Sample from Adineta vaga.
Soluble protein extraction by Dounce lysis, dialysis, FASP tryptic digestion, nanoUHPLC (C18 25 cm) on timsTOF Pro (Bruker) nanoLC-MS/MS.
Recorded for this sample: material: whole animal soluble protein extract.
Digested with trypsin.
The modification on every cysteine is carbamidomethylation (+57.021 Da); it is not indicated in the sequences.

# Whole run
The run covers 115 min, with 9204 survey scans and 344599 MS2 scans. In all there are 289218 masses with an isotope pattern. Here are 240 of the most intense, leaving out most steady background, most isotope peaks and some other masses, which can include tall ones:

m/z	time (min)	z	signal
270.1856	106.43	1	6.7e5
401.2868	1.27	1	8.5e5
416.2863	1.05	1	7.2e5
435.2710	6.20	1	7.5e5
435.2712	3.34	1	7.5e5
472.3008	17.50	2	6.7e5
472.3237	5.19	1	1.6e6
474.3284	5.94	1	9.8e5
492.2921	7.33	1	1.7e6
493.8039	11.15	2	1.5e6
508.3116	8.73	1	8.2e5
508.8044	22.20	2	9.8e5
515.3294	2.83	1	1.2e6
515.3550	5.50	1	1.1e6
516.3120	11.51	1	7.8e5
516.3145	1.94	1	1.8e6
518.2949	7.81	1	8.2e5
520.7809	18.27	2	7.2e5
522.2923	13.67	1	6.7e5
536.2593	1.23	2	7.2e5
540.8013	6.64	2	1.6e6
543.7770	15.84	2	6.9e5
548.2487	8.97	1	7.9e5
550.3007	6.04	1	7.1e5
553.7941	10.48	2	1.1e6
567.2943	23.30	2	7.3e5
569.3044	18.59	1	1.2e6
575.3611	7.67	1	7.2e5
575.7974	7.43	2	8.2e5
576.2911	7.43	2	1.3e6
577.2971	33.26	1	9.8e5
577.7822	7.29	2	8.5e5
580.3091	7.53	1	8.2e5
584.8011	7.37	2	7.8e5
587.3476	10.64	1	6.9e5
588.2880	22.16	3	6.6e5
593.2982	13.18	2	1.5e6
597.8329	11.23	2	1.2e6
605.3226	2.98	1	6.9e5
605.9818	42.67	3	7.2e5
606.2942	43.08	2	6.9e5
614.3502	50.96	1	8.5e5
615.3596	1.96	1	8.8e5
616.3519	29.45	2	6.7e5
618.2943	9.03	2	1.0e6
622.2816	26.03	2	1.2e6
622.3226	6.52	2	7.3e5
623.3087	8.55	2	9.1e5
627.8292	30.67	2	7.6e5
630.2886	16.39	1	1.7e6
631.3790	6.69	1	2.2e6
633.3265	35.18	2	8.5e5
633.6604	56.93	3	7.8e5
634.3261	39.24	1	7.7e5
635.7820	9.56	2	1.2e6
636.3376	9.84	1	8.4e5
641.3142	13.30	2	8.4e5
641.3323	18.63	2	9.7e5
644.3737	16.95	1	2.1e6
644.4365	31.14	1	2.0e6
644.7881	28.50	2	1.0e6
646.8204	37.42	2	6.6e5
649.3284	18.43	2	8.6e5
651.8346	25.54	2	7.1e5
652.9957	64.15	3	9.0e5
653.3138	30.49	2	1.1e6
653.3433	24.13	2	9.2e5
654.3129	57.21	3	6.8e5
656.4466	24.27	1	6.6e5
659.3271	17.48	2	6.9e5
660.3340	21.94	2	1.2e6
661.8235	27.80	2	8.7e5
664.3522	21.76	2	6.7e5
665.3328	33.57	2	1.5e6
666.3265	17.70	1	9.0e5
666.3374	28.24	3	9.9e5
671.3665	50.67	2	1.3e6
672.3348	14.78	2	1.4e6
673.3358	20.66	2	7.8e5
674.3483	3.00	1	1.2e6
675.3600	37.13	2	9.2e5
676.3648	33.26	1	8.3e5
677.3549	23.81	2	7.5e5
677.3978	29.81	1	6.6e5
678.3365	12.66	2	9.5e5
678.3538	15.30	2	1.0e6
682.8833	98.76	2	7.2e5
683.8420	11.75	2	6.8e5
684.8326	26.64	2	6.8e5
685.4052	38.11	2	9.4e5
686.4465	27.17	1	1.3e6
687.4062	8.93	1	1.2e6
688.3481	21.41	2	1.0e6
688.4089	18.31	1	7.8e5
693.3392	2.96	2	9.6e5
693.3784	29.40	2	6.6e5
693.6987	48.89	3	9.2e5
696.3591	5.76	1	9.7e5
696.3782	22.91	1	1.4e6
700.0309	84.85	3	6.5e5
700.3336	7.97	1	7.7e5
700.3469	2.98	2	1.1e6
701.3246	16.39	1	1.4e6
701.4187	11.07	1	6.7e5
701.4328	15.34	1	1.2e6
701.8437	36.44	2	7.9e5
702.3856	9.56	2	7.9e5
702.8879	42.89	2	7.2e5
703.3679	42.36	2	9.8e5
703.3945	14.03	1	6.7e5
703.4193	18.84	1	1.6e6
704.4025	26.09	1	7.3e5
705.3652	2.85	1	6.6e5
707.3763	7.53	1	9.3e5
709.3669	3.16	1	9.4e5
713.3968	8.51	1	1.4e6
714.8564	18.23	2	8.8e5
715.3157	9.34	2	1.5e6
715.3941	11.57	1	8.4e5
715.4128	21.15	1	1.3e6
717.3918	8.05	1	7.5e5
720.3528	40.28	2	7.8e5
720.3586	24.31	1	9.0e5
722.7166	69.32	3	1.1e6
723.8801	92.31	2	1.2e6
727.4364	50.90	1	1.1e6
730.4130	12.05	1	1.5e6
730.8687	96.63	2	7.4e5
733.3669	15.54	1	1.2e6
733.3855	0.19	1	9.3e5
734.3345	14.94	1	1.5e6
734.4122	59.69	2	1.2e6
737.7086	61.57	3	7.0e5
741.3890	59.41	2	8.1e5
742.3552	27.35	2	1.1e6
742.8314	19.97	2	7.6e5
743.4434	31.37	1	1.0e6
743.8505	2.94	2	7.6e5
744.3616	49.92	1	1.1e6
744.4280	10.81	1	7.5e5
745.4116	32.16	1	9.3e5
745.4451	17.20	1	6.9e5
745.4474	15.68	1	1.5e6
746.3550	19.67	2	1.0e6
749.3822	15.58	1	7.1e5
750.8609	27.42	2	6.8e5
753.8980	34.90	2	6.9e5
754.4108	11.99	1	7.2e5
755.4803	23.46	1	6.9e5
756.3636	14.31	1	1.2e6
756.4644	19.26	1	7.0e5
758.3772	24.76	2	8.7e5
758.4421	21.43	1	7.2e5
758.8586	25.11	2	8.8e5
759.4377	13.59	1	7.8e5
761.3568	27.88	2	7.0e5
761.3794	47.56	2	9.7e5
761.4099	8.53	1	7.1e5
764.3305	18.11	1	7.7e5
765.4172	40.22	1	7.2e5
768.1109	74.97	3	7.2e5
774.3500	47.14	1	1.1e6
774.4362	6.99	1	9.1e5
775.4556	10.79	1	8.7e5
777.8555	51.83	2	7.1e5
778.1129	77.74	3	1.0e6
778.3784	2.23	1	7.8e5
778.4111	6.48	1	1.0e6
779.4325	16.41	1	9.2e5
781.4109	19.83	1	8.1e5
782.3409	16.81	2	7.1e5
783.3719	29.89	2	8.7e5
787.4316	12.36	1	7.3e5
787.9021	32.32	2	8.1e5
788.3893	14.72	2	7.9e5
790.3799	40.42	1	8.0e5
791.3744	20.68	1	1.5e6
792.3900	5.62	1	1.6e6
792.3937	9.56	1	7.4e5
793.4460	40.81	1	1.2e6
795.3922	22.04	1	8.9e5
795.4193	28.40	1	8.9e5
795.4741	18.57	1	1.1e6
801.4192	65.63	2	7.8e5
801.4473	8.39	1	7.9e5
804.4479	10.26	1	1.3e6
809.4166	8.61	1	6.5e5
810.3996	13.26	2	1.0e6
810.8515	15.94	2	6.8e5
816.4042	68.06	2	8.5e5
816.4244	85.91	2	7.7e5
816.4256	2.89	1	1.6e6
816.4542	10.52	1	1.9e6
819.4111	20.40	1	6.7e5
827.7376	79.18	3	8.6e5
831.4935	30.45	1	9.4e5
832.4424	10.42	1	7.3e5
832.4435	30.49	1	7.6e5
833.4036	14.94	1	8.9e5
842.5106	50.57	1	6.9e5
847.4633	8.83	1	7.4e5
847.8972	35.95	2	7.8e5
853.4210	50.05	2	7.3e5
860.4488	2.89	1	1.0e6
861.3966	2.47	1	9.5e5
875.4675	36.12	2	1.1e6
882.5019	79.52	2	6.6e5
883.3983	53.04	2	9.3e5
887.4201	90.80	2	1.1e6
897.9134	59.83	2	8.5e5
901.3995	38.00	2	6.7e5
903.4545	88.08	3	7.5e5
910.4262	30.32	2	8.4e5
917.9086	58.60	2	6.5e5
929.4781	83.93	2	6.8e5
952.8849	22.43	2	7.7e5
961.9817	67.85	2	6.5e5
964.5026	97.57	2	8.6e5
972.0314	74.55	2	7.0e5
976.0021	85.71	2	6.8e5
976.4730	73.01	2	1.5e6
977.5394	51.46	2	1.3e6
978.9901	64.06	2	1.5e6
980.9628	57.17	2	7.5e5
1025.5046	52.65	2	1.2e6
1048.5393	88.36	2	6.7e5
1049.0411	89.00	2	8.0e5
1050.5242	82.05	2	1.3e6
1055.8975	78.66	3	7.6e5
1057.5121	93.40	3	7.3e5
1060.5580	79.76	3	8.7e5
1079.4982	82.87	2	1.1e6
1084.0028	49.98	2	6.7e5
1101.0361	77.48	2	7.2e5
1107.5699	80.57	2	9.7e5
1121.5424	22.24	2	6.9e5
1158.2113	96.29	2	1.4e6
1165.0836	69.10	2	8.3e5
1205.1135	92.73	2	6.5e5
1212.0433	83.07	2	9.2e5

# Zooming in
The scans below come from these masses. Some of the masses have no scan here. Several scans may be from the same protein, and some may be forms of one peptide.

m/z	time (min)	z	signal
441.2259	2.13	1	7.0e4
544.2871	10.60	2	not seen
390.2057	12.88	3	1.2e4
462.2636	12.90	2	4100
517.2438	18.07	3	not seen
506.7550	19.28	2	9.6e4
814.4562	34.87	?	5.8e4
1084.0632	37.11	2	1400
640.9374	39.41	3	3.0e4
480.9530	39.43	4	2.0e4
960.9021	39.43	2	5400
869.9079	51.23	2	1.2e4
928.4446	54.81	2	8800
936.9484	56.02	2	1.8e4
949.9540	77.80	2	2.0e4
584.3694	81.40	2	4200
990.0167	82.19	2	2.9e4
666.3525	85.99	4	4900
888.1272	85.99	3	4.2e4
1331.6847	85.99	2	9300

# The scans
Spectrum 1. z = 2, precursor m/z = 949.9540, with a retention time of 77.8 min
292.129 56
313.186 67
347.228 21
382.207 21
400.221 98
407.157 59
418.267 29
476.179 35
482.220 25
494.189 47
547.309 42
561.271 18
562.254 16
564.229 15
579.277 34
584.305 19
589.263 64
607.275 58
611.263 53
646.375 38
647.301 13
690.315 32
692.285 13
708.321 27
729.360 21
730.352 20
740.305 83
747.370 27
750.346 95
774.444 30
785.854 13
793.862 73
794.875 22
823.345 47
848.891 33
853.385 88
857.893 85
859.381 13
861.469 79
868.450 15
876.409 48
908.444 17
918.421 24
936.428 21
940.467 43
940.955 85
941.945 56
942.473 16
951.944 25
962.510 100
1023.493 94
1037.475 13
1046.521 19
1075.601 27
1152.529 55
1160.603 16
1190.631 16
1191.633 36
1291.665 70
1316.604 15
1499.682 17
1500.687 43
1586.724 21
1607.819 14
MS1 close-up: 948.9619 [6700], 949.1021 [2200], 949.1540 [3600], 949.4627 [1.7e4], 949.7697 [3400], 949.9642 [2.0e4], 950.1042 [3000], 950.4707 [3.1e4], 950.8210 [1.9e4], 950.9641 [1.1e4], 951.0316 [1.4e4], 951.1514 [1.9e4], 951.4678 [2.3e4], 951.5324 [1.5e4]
Potential peptides: no peptide assigned

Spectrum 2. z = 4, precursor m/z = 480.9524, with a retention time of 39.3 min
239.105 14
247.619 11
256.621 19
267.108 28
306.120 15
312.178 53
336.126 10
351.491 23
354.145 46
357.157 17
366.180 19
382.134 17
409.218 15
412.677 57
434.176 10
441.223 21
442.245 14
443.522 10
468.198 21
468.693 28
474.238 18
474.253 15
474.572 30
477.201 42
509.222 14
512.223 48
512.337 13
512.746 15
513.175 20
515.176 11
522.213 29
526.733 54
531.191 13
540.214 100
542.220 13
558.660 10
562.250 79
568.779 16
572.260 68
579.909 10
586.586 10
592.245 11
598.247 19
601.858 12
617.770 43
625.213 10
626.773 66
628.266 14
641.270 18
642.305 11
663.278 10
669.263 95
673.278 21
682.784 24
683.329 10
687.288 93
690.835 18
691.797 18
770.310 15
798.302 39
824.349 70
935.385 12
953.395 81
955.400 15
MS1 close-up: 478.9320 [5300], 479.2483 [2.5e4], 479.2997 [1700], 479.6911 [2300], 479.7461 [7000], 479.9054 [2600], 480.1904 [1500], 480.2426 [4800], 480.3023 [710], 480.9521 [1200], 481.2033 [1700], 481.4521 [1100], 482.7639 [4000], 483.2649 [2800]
Potential peptides:
* HESWEEAVEHDMEHR, probability 0.99
Source protein: CSD domain-containing protein (BJG266_LOCUS24960, A0A815V0T3, Adineta steineri)
Fragment ions: 312.178 = y2, 441.223 = y3, 572.260 = y4, 687.288 = y5, 824.349 = y6, 412.677 = y6^2, 953.395 = y7, 477.201 = y7^2, 526.733 = y8^2, 351.491 = y8^3, 562.250 = y9^2, 626.773 = y10^2, 267.108 = b2, 354.145 = b3, 540.214 = b4, 669.263 = b5, 798.302 = b6, 617.770 = b10^2, 935.385 = y7-H2O, 468.198 = y7-H2O^2, 468.693 = y7-NH3^2, 682.784 = y11-NH3^2, 336.126 = b3-H2O, 522.213 = b4-H2O, 512.223 = a4, 641.270 = a5, 770.310 = a6, 366.180 = internal-VEH, 382.134 = internal-EHD, 513.175 = internal-EHDM

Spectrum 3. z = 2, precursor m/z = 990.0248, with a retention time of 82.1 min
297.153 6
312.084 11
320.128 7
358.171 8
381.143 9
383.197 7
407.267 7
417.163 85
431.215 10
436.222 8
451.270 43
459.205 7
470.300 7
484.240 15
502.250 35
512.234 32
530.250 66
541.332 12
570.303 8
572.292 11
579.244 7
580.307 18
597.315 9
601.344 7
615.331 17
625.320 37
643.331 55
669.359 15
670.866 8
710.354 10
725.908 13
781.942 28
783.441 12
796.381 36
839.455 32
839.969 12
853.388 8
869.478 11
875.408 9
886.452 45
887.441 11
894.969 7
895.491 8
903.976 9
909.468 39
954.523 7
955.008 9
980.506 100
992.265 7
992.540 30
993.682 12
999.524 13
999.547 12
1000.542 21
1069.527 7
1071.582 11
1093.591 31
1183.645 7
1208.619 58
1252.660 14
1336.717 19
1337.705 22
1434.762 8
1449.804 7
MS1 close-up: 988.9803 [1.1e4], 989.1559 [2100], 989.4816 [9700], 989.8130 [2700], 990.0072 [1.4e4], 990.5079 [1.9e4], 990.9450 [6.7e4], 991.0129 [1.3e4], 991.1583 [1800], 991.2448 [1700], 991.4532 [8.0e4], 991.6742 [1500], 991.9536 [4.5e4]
Potential peptides: unassigned

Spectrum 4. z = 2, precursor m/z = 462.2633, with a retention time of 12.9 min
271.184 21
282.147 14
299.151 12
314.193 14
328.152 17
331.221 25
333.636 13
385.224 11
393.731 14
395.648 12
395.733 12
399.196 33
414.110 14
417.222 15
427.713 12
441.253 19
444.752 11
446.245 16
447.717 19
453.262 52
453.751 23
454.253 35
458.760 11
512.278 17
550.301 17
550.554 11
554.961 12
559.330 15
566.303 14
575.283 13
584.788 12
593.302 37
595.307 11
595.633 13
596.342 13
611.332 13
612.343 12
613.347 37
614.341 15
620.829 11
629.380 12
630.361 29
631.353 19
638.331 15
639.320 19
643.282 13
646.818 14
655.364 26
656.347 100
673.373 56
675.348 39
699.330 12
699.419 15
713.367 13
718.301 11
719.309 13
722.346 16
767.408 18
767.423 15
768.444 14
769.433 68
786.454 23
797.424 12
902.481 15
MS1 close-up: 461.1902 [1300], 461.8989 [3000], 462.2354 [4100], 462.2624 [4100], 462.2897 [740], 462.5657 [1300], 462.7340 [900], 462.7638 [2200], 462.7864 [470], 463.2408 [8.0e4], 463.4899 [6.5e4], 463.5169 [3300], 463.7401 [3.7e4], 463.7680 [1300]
Potential peptides:
* HLNLDRR, probability 0.98
Source protein: RNA-binding protein 8A (EDS130_LOCUS43735, A0A815U847, Adineta ricciae)
Fragment ions: 331.221 = y2, 446.245 = y3, 559.330 = y4, 673.373 = y5, 786.454 = y6, 393.731 = y6^2, 593.302 = b5, 314.193 = y2-NH3, 655.364 = y5-H2O, 656.347 = y5-NH3, 768.444 = y6-H2O, 769.433 = y6-NH3, 453.751 = precursor-NH3^2

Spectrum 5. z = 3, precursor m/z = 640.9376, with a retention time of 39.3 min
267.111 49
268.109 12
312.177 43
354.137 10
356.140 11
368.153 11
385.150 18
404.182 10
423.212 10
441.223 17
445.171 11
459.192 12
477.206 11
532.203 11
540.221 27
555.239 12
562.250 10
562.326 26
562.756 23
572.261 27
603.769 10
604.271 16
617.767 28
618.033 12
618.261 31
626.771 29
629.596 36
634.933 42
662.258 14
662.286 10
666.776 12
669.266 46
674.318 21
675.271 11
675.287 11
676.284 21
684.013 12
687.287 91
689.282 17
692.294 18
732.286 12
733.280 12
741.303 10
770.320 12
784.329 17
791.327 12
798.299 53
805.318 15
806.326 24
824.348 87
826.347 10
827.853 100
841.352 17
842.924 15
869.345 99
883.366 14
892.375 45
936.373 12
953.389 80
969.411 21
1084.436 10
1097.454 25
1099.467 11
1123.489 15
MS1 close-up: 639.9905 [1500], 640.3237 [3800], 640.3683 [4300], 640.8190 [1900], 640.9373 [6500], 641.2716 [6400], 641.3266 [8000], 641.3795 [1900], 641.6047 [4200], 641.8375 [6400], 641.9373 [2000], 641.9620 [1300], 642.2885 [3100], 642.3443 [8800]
The same neutral mass as scan 2, at another charge and at about the same time. Recurring here: scan 2's y3, y4, y5, y6, y7, y7^2, y9^2 and y10^2.
Potential peptides:
* HESWEEAVEHDMEHR, probability 0.99
Source protein: CSD domain-containing protein (BJG266_LOCUS24960, A0A815V0T3, Adineta steineri)
Fragment ions: 312.177 = y2, 441.223 = y3, 572.261 = y4, 687.287 = y5, 824.348 = y6, 953.389 = y7, 477.206 = y7^2, 1123.489 = y9, 562.250 = y9^2, 626.771 = y10^2, 784.329 = y12^2, 827.853 = y13^2, 892.375 = y14^2, 267.111 = b2, 354.137 = b3, 540.221 = b4, 669.266 = b5, 798.299 = b6, 869.345 = b7, 1097.454 = b9, 617.767 = b10^2, 675.271 = b11^2, 805.318 = b13^2, 423.212 = y3-H2O, 555.239 = y4-NH3, 806.326 = y6-H2O, 936.373 = y7-NH3, 618.261 = y10-NH3^2, 883.366 = y14-H2O^2, 841.352 = a7, 634.933 = precursor-H2O^3, 445.171 = internal-WEE, 532.203 = internal-ESWE

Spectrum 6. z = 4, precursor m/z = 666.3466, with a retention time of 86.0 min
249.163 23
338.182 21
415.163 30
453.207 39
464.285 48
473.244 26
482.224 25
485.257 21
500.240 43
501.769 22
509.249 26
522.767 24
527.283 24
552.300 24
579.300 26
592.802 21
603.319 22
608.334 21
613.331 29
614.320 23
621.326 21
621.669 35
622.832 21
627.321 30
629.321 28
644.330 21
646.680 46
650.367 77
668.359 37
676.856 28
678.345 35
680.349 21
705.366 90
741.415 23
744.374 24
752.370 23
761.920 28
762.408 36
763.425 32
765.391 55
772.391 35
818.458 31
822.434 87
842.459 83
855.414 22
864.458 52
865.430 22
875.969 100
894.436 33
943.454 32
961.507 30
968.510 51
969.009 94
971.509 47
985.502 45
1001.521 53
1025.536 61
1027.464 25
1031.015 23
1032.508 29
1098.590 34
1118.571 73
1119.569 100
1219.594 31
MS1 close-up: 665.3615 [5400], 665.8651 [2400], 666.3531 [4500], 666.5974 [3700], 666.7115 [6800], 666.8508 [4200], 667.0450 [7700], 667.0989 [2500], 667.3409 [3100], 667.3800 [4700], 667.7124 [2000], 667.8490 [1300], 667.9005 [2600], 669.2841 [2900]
Potential peptides: not identified

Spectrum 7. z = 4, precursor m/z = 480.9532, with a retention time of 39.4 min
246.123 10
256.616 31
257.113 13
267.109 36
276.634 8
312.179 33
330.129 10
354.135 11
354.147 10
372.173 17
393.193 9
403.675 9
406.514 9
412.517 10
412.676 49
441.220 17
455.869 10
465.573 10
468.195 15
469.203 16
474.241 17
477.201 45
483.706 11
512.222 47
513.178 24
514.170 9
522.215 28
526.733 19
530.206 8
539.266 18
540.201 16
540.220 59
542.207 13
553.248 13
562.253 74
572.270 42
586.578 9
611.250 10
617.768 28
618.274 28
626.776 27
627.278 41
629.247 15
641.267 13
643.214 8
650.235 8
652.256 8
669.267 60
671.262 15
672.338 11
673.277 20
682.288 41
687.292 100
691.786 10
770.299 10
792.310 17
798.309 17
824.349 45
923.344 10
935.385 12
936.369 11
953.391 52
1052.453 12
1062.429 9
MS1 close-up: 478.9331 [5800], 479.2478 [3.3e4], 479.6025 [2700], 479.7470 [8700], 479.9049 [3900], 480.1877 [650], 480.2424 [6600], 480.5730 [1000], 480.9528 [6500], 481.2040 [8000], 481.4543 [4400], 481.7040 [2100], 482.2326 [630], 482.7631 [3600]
Same precursor as scan 2 and at about the same time. Recurring here: scan 2's y5, y6, y6^2, y7, y7^2, y8^2, y9^2 and y10^2.
Potential peptides:
* HESWEEAVEHDMEHR, probability 0.99
Source protein: CSD domain-containing protein (BJG266_LOCUS24960, A0A815V0T3, Adineta steineri)
Fragment ions: 312.179 = y2, 441.220 = y3, 572.270 = y4, 687.292 = y5, 824.349 = y6, 412.676 = y6^2, 953.391 = y7, 477.201 = y7^2, 1052.453 = y8, 526.733 = y8^2, 562.253 = y9^2, 626.776 = y10^2, 267.109 = b2, 354.147 = b3, 540.220 = b4, 669.267 = b5, 798.309 = b6, 617.768 = b10^2, 403.675 = y6-H2O^2, 935.385 = y7-H2O, 936.369 = y7-NH3, 468.195 = y7-H2O^2, 553.248 = y9-H2O^2, 682.288 = y11-H2O^2, 522.215 = b4-H2O, 641.267 = a5, 330.129 = internal-EEA, 513.178 = internal-EHDM, 618.274 = b10^2 13C, 627.278 = y10^2 13C

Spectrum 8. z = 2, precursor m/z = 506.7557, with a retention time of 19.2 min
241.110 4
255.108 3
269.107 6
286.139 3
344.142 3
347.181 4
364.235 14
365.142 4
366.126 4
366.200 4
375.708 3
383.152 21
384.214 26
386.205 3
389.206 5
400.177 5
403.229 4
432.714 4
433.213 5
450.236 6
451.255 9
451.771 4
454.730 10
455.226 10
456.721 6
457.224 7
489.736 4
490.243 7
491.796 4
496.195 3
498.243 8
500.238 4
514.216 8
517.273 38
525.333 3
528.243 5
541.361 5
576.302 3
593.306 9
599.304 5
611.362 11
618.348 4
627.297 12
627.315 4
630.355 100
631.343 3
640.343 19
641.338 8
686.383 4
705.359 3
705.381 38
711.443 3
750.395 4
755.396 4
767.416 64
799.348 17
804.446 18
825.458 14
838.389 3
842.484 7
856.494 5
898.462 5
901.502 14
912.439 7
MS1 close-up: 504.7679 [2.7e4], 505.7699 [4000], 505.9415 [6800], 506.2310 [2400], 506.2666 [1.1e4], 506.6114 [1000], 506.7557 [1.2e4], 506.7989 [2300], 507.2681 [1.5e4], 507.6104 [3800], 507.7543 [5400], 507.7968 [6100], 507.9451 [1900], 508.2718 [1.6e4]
Potential peptides:
* NMHLNLDR, probability 0.99
Source protein: RNA-binding protein 8A (EDS130_LOCUS43735, A0A815U847, Adineta ricciae)
Fragment ions: 403.229 = y3, 517.273 = y4, 630.355 = y5, 767.416 = y6, 384.214 = y6^2, 898.462 = y7, 383.152 = b3, 838.389 = b7, 386.205 = y3-NH3, 500.238 = y4-NH3, 750.395 = y6-NH3, 365.142 = b3-H2O, 366.126 = b3-NH3, 705.359 = b6-H2O, 498.243 = precursor-NH3^2, 241.110 = internal-MH-CO, 269.107 = internal-MH

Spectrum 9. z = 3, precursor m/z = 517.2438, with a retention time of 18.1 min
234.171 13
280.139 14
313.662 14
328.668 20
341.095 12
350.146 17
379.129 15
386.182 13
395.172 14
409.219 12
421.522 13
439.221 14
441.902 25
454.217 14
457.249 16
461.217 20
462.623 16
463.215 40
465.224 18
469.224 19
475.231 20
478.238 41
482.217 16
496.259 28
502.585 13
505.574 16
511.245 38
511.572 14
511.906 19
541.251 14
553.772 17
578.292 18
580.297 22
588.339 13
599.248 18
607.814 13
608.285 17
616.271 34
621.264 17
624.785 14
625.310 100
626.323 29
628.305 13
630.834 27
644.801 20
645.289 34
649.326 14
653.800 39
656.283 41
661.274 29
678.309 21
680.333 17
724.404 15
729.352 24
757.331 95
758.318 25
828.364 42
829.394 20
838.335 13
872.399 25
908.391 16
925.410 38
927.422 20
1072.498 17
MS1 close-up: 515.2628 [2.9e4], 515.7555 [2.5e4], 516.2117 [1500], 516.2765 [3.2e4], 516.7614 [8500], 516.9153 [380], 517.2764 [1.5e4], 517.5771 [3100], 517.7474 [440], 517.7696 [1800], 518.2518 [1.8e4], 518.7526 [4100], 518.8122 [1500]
Potential peptides:
* KDPHFPATCSAYR, probability 0.99
Source protein: RBR-type E3 ubiquitin transferase (XAT740_LOCUS13551, A0A814HCM4, Adineta ricciae)
Fragment ions: 409.219 = y3, 496.259 = y4, 656.283 = y5, 757.331 = y6, 828.364 = y7, 925.410 = y8, 463.215 = y8^2, 1072.498 = y9, 653.800 = y11^2, 478.238 = b4, 625.310 = b5, 908.391 = y8-NH3, 454.217 = y8-H2O^2, 644.801 = y11-H2O^2, 645.289 = y11-NH3^2, 461.217 = b4-NH3, 608.285 = b5-NH3, 439.221 = b8-NH3^2, 511.245 = precursor-H2O^3, 511.572 = precursor-NH3^3, 350.146 = internal-DPH, 511.906 = precursor-NH3^3 13C

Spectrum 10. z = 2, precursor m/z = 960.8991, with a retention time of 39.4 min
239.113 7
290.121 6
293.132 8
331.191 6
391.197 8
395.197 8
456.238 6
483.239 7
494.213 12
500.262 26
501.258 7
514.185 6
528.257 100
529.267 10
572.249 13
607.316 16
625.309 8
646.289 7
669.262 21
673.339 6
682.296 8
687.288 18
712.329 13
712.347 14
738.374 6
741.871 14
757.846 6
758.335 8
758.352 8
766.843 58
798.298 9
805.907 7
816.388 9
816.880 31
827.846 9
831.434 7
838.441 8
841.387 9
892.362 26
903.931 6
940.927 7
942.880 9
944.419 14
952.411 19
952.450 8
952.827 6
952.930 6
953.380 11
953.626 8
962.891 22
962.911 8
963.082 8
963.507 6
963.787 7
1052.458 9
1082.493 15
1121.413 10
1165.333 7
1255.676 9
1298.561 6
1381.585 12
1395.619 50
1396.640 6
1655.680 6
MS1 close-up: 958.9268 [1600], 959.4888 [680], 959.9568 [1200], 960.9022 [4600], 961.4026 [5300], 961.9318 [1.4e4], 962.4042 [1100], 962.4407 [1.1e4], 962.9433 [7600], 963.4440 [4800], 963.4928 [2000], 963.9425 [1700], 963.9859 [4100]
The same neutral mass as scan 7, at another charge and at about the same time. The peaks in common include that scan's b5, b6, y5, y7 and y8.
Potential peptides:
* HESWEEAVEHDMEHR, probability 0.99
Source protein: CSD domain-containing protein (BJG266_LOCUS24960, A0A815V0T3, Adineta steineri)
Fragment ions: 687.288 = y5, 953.380 = y7, 1052.458 = y8, 1381.585 = y11, 827.846 = y13^2, 892.362 = y14^2, 669.262 = b5, 798.298 = b6, 682.296 = y11-H2O^2, 239.113 = a2

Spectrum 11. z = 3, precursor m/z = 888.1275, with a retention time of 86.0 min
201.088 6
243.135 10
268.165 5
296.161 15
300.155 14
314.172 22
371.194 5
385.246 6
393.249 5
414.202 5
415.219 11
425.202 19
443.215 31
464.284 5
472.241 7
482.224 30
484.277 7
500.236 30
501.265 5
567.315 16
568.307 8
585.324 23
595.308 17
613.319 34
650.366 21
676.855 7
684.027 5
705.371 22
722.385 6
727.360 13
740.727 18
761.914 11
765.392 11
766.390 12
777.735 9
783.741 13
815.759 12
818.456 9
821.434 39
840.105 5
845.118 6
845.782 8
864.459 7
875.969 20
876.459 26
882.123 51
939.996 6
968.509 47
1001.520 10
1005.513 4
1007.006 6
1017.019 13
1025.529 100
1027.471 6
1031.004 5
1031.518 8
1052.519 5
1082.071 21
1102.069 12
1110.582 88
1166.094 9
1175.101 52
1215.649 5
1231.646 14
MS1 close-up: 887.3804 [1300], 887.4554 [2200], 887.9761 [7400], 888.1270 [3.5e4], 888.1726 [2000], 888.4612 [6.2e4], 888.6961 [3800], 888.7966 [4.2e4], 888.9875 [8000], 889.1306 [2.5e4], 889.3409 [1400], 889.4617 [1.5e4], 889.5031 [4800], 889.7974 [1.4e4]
Potential peptides: no peptide assigned

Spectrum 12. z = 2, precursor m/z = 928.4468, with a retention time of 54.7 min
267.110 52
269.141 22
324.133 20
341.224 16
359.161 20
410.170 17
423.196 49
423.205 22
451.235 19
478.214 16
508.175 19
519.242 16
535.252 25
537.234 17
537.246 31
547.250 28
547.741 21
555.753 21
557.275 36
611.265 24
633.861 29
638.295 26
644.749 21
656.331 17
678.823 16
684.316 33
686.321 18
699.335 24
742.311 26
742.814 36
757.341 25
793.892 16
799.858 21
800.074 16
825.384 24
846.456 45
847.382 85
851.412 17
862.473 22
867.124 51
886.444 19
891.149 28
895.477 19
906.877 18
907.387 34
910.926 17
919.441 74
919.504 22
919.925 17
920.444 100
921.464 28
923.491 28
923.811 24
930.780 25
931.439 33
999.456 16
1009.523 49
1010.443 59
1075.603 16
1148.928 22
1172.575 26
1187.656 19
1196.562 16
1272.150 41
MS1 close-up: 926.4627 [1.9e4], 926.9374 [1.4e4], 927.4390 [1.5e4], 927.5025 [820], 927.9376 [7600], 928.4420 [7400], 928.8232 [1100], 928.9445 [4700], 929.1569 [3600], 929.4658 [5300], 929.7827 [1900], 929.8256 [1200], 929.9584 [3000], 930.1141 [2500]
Potential peptides:
* HEGVNFYYTQEDLIK, probability 0.99
Source protein: PRISE-like Rossmann-fold domain-containing protein (EDS130_LOCUS24863, A0A814VQ76, Adineta ricciae)
Fragment ions: 846.456 = y7, 1009.523 = y8, 1172.575 = y9, 267.110 = b2, 324.133 = b3, 423.196 = b4, 537.246 = b5, 684.316 = b6, 847.382 = b7, 1010.443 = b8, 742.311 = b12^2, 851.412 = y14-NH3^2, 547.250 = b9-H2O^2, 547.741 = b9-NH3^2, 611.265 = b10-H2O^2, 919.441 = precursor-H2O^2, 919.925 = precursor-NH3^2, 359.161 = internal-TQE, 742.814 = b12^2 13C

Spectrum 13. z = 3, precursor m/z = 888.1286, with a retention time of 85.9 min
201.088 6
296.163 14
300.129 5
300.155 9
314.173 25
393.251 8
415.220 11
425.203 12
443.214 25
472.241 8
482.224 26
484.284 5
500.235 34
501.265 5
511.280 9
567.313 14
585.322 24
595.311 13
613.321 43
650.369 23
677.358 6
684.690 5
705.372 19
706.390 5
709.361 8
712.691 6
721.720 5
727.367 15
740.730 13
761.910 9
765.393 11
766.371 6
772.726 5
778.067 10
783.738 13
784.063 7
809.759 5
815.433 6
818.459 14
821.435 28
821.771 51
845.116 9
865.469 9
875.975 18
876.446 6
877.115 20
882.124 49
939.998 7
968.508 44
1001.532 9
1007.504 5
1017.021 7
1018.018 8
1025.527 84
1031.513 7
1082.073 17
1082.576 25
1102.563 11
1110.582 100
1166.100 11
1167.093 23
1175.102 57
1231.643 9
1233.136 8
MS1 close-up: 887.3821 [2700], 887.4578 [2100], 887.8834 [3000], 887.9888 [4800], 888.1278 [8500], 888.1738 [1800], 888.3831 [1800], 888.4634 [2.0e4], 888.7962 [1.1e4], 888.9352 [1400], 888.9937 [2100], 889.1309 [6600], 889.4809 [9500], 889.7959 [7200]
Potential peptides:
* EALEGINGQDLLGHTLLVDWAFVK with an aluminium ion in place of three protons (+23.958 Da) (unlocalised), probability 0.90
Source protein: RNA-binding protein 8A (EDS130_LOCUS43735, A0A815U847, Adineta ricciae)
Fragment ions: 393.251 = y3, 650.369 = y5, 501.265 = y8^2, 705.372 = y12^2, 761.910 = y13^2, 818.459 = y14^2, 875.975 = y15^2, 939.998 = y16^2, 968.508 = y17^2, 1025.527 = y18^2, 1082.073 = y19^2, 1110.582 = y20^2, 1175.102 = y21^2, 783.738 = y21^3, 1231.643 = y22^2, 821.435 = y22^3, 845.116 = y23^3, 201.088 = b2, 314.173 = b3, 443.214 = b4, 500.235 = b5, 613.321 = b6, 727.367 = b7, 1017.021 = y18-NH3^2, 1166.100 = y21-H2O^2, 296.163 = b3-H2O, 425.203 = b4-H2O, 482.224 = b5-H2O, 595.311 = b6-H2O, 709.361 = b7-H2O, 766.371 = b8-H2O, 415.220 = a4, 472.241 = a5, 882.124 = precursor-H2O^3, 300.155 = internal-LEG, 821.771 = y22^3 13C, 1082.576 = y19^2 13C

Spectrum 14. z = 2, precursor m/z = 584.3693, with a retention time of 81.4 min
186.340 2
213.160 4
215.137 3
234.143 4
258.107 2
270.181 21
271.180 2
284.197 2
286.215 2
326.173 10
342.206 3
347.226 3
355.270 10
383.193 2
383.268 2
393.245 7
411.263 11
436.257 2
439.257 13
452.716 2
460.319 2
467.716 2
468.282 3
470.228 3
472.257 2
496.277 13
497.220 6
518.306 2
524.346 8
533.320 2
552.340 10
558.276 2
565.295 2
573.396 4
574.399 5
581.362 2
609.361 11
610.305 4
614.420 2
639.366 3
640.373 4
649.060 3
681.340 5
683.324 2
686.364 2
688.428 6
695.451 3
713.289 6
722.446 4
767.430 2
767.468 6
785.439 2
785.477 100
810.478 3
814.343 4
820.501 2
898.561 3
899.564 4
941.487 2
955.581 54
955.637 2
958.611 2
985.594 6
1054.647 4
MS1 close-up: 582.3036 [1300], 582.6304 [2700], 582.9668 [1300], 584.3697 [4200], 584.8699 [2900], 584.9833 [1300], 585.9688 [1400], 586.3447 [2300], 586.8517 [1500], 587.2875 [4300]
Potential peptides:
* LVGLPDLLLSK, probability 0.50
* LVGLPDLLISK, probability 0.50
The sequence fits with Ile and with Leu.
Source protein: Alpha-amylase (EDS130_LOCUS32192, A0A815WM93, Adineta ricciae)
Fragment ions (best match): 234.143 = y2, 347.226 = y3, 460.319 = y4, 573.396 = y5, 688.428 = y6, 785.477 = y7, 393.245 = y7^2, 898.561 = y8, 955.581 = y9, 1054.647 = y10, 213.160 = b2, 270.181 = b3, 383.268 = b4, 767.468 = y7-H2O, 355.270 = a4, 326.173 = internal-LPD, 383.193 = internal-GLPD, 439.257 = internal-LPDL, 552.340 = internal-PDLLL

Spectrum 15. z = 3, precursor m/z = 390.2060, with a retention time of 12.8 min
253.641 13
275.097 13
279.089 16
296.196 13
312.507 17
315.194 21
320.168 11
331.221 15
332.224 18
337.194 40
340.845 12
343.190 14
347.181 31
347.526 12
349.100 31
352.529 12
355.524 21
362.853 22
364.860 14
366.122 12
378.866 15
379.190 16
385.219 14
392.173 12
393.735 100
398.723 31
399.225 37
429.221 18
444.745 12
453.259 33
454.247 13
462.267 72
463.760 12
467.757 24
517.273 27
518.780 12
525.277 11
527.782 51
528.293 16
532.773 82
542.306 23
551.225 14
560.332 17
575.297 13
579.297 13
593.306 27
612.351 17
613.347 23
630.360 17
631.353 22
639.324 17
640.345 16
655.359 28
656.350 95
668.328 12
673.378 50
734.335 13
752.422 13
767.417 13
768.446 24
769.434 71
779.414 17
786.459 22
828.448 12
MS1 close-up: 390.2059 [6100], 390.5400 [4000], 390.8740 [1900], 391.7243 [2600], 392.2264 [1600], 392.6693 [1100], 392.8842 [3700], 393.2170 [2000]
Against scan 8, this peptide measures about 156.10 Da heavier. Shifted by that mass, divided by the ion's charge: scan 8's y4 to 673.378 (y5 here), y5 to 786.459 (y6 here), y6^2 to 462.267 (y7^2 here).
Potential peptides:
* NMHLNLDRR, probability 0.95
Source protein: RNA-binding protein 8A (EDS130_LOCUS43735, A0A815U847, Adineta ricciae)
Fragment ions: 331.221 = y2, 673.378 = y5, 337.194 = y5^2, 786.459 = y6, 393.735 = y6^2, 462.267 = y7^2, 527.782 = y8^2, 429.221 = y3-NH3, 542.306 = y4-NH3, 655.359 = y5-H2O, 656.350 = y5-NH3, 768.446 = y6-H2O, 769.434 = y6-NH3, 385.219 = y6-NH3^2, 453.259 = y7-H2O^2, 518.780 = y8-H2O^2, 366.122 = b3-NH3

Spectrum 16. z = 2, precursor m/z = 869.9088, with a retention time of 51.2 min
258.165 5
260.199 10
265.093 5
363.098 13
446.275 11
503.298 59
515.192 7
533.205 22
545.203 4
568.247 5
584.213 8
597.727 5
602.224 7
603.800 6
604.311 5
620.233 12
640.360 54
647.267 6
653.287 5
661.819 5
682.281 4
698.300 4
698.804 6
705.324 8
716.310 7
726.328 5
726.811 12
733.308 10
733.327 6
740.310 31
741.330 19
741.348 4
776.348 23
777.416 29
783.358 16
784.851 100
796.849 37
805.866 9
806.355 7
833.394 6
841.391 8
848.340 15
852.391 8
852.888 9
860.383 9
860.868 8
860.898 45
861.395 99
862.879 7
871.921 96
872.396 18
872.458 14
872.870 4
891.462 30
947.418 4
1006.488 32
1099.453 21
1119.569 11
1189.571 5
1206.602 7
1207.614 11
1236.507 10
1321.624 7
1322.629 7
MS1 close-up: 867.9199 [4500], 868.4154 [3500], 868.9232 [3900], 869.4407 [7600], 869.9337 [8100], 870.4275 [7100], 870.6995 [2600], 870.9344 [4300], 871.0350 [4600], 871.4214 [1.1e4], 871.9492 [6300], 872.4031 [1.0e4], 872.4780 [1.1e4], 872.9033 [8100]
Potential peptides: no peptide assigned

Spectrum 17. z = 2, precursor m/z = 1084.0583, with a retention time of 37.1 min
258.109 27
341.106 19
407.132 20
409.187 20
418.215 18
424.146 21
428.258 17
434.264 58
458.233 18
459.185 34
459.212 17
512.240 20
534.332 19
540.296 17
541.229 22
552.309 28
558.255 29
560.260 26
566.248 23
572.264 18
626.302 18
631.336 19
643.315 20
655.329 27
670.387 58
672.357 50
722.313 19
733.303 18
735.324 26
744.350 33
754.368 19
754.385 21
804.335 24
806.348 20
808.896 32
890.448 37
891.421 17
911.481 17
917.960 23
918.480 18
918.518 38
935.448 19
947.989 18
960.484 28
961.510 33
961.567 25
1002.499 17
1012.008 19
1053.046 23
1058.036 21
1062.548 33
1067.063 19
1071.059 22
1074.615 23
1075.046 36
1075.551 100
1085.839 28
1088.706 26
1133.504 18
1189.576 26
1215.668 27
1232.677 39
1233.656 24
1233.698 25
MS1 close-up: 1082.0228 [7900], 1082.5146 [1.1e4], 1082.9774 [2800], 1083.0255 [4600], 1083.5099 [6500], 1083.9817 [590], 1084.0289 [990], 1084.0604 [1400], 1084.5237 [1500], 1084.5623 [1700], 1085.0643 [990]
Potential peptides:
* AGESNVYTIGTIGPHHVVSTK, probability 0.90
Source protein: Winged helix-turn-helix domain-containing protein (JYZ213_LOCUS20013, A0A818LVP7, Adineta steineri)
Fragment ions: 434.264 = y4, 670.387 = y6, 961.510 = y9, 1074.615 = y10, 1232.677 = y12, 258.109 = b3, 459.185 = b5, 558.255 = b6, 935.448 = b9, 960.484 = b19^2, 1215.668 = y12-NH3, 541.229 = b6-NH3, 1189.576 = b12-NH3, 808.896 = b16-H2O^2, 1002.499 = b20-NH3^2, 1075.046 = precursor-H2O^2, 1075.551 = precursor-NH3^2

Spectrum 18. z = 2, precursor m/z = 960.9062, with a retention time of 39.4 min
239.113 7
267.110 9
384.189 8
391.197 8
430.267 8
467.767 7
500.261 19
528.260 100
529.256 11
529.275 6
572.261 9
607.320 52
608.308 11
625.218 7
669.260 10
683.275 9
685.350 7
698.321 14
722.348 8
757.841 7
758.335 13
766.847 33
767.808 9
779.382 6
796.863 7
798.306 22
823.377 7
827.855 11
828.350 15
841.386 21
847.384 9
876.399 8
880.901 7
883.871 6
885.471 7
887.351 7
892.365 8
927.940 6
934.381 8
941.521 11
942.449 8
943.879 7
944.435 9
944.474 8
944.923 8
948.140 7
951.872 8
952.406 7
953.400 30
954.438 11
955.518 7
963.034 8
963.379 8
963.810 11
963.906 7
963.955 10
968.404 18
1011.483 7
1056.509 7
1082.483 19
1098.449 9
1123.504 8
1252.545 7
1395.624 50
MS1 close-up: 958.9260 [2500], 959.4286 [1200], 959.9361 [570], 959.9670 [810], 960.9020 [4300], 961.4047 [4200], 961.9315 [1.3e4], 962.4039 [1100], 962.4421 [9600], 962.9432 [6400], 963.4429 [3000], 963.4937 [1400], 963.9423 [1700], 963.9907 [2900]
The same neutral mass as scan 5, at another charge and at about the same time. Shared peaks include scan 5's b2, b5, b6, y4, y7, y9, y13^2 and y14^2.
Potential peptides:
* HESWEEAVEHDMEHR, probability 0.90
Source protein: CSD domain-containing protein (BJG266_LOCUS24960, A0A815V0T3, Adineta steineri)
Fragment ions: 572.261 = y4, 953.400 = y7, 1123.504 = y9, 1252.545 = y10, 827.855 = y13^2, 892.365 = y14^2, 267.110 = b2, 669.260 = b5, 798.306 = b6, 968.404 = b8, 883.871 = y14-NH3^2, 239.113 = a2, 828.350 = y13^2 13C

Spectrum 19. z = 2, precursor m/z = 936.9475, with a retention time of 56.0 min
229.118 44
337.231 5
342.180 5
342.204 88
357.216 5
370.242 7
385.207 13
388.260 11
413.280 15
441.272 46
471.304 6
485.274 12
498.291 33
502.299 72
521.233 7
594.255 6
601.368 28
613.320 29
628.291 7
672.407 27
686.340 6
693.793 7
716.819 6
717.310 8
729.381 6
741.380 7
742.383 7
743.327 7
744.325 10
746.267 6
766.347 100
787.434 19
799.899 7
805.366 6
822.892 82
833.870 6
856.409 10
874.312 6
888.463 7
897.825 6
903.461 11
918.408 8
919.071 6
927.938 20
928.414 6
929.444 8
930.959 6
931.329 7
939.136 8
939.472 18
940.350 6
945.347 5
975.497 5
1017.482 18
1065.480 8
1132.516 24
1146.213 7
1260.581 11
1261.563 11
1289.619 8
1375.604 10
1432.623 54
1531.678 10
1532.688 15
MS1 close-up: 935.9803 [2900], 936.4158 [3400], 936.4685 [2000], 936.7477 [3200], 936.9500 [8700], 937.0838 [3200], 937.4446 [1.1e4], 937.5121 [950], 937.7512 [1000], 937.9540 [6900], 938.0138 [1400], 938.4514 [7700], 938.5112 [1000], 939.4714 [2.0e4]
Potential peptides:
* DIIVGDQDDDDAVNQIK, probability 0.99
Source protein: RNA-binding protein 8A (EDS130_LOCUS43735, A0A815U847, Adineta ricciae)
Fragment ions: 388.260 = y3, 502.299 = y4, 601.368 = y5, 672.407 = y6, 787.434 = y7, 1017.482 = y9, 1132.516 = y10, 1260.581 = y11, 1375.604 = y12, 1432.623 = y13, 716.819 = y13^2, 1531.678 = y14, 766.347 = y14^2, 822.892 = y15^2, 229.118 = b2, 342.204 = b3, 441.272 = b4, 498.291 = b5, 613.320 = b6, 741.380 = b7, 856.409 = b8, 485.274 = y4-NH3, 413.280 = a4, 927.938 = precursor-H2O^2, 342.180 = internal-VNQ, 385.207 = internal-IVGD, 1532.688 = y14 13C

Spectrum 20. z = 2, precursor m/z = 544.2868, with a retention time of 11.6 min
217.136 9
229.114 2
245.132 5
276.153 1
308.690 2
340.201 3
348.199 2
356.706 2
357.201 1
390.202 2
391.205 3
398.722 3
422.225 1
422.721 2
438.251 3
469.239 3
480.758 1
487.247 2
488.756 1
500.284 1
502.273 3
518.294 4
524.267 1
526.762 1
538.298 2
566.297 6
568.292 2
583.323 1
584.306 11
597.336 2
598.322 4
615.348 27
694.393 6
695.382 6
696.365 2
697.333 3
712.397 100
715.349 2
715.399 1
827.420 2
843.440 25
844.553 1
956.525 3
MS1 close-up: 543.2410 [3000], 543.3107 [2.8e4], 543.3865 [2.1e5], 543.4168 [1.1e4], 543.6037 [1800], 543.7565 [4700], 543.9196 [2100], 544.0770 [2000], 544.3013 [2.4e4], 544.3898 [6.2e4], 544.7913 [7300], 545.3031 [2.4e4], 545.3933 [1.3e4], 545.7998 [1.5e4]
Potential peptides:
* MLMPPKNEK, probability 0.99
Source protein: CSD domain-containing protein (BJG266_LOCUS24960, A0A815V0T3, Adineta steineri)
Fragment ions: 276.153 = y2, 390.202 = y3, 518.294 = y4, 615.348 = y5, 712.397 = y6, 356.706 = y6^2, 843.440 = y7, 422.225 = y7^2, 956.525 = y8, 245.132 = b2, 500.284 = y4-H2O, 597.336 = y5-H2O, 598.322 = y5-NH3, 694.393 = y6-H2O, 217.136 = a2, 340.201 = internal-PKN, 469.239 = internal-PKNE, 566.297 = internal-PPKNE

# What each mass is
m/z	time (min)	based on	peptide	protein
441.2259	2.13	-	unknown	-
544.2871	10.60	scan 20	MLMPPKNEK	CSD domain-containing protein (A0A815V0T3)
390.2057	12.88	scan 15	NMHLNLDRR	RNA-binding protein 8A (A0A815U847)
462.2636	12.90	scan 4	HLNLDRR	RNA-binding protein 8A (A0A815U847)
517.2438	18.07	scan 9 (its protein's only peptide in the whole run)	KDPHFPATCSAYR	RBR-type E3 ubiquitin transferase (A0A814HCM4) (rests on one peptide)
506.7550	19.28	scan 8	NMHLNLDR	RNA-binding protein 8A (A0A815U847)
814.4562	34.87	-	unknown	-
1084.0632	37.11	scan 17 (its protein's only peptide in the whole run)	AGESNVYTIGTIGPHHVVSTK	Winged helix-turn-helix domain-containing protein (A0A818LVP7) (rests on one peptide)
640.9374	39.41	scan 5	HESWEEAVEHDMEHR	CSD domain-containing protein (A0A815V0T3)
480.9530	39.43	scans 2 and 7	HESWEEAVEHDMEHR	CSD domain-containing protein (A0A815V0T3)
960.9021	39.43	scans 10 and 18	HESWEEAVEHDMEHR	CSD domain-containing protein (A0A815V0T3)
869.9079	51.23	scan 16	unknown	-
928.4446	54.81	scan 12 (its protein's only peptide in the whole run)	HEGVNFYYTQEDLIK	PRISE-like Rossmann-fold domain-containing protein (A0A814VQ76) (rests on one peptide)
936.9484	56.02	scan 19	DIIVGDQDDDDAVNQIK	RNA-binding protein 8A (A0A815U847)
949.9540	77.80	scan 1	unknown	-
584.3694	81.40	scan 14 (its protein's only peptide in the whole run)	LVGLPDLLLSK (I or L uncertain)	Alpha-amylase (A0A815WM93) (rests on one peptide)
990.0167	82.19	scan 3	unknown	-
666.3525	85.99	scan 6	unknown	-
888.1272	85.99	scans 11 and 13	EALEGINGQDLLGHTLLVDWAFVK + an aluminium ion in place of three protons (+23.958 Da) (site open)	RNA-binding protein 8A (A0A815U847)
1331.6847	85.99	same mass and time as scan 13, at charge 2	EALEGINGQDLLGHTLLVDWAFVK, carrying an aluminium ion in place of three protons (+23.958 Da) at an undetermined site	RNA-binding protein 8A (A0A815U847)

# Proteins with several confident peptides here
- Scans 2, 5, 7, 10, 18 and 20: 2 peptides of CSD domain-containing protein (BJG266_LOCUS24960, A0A815V0T3, Adineta steineri). These scans cover residues 92-100 and 117-131 of its 166 residues.
- Scans 4, 8, 13, 15 and 19: 5 peptides of RNA-binding protein 8A (EDS130_LOCUS43735, A0A815U847, Adineta ricciae). These scans cover residues 21-37, 111-119 and 139-162 of its 189 residues.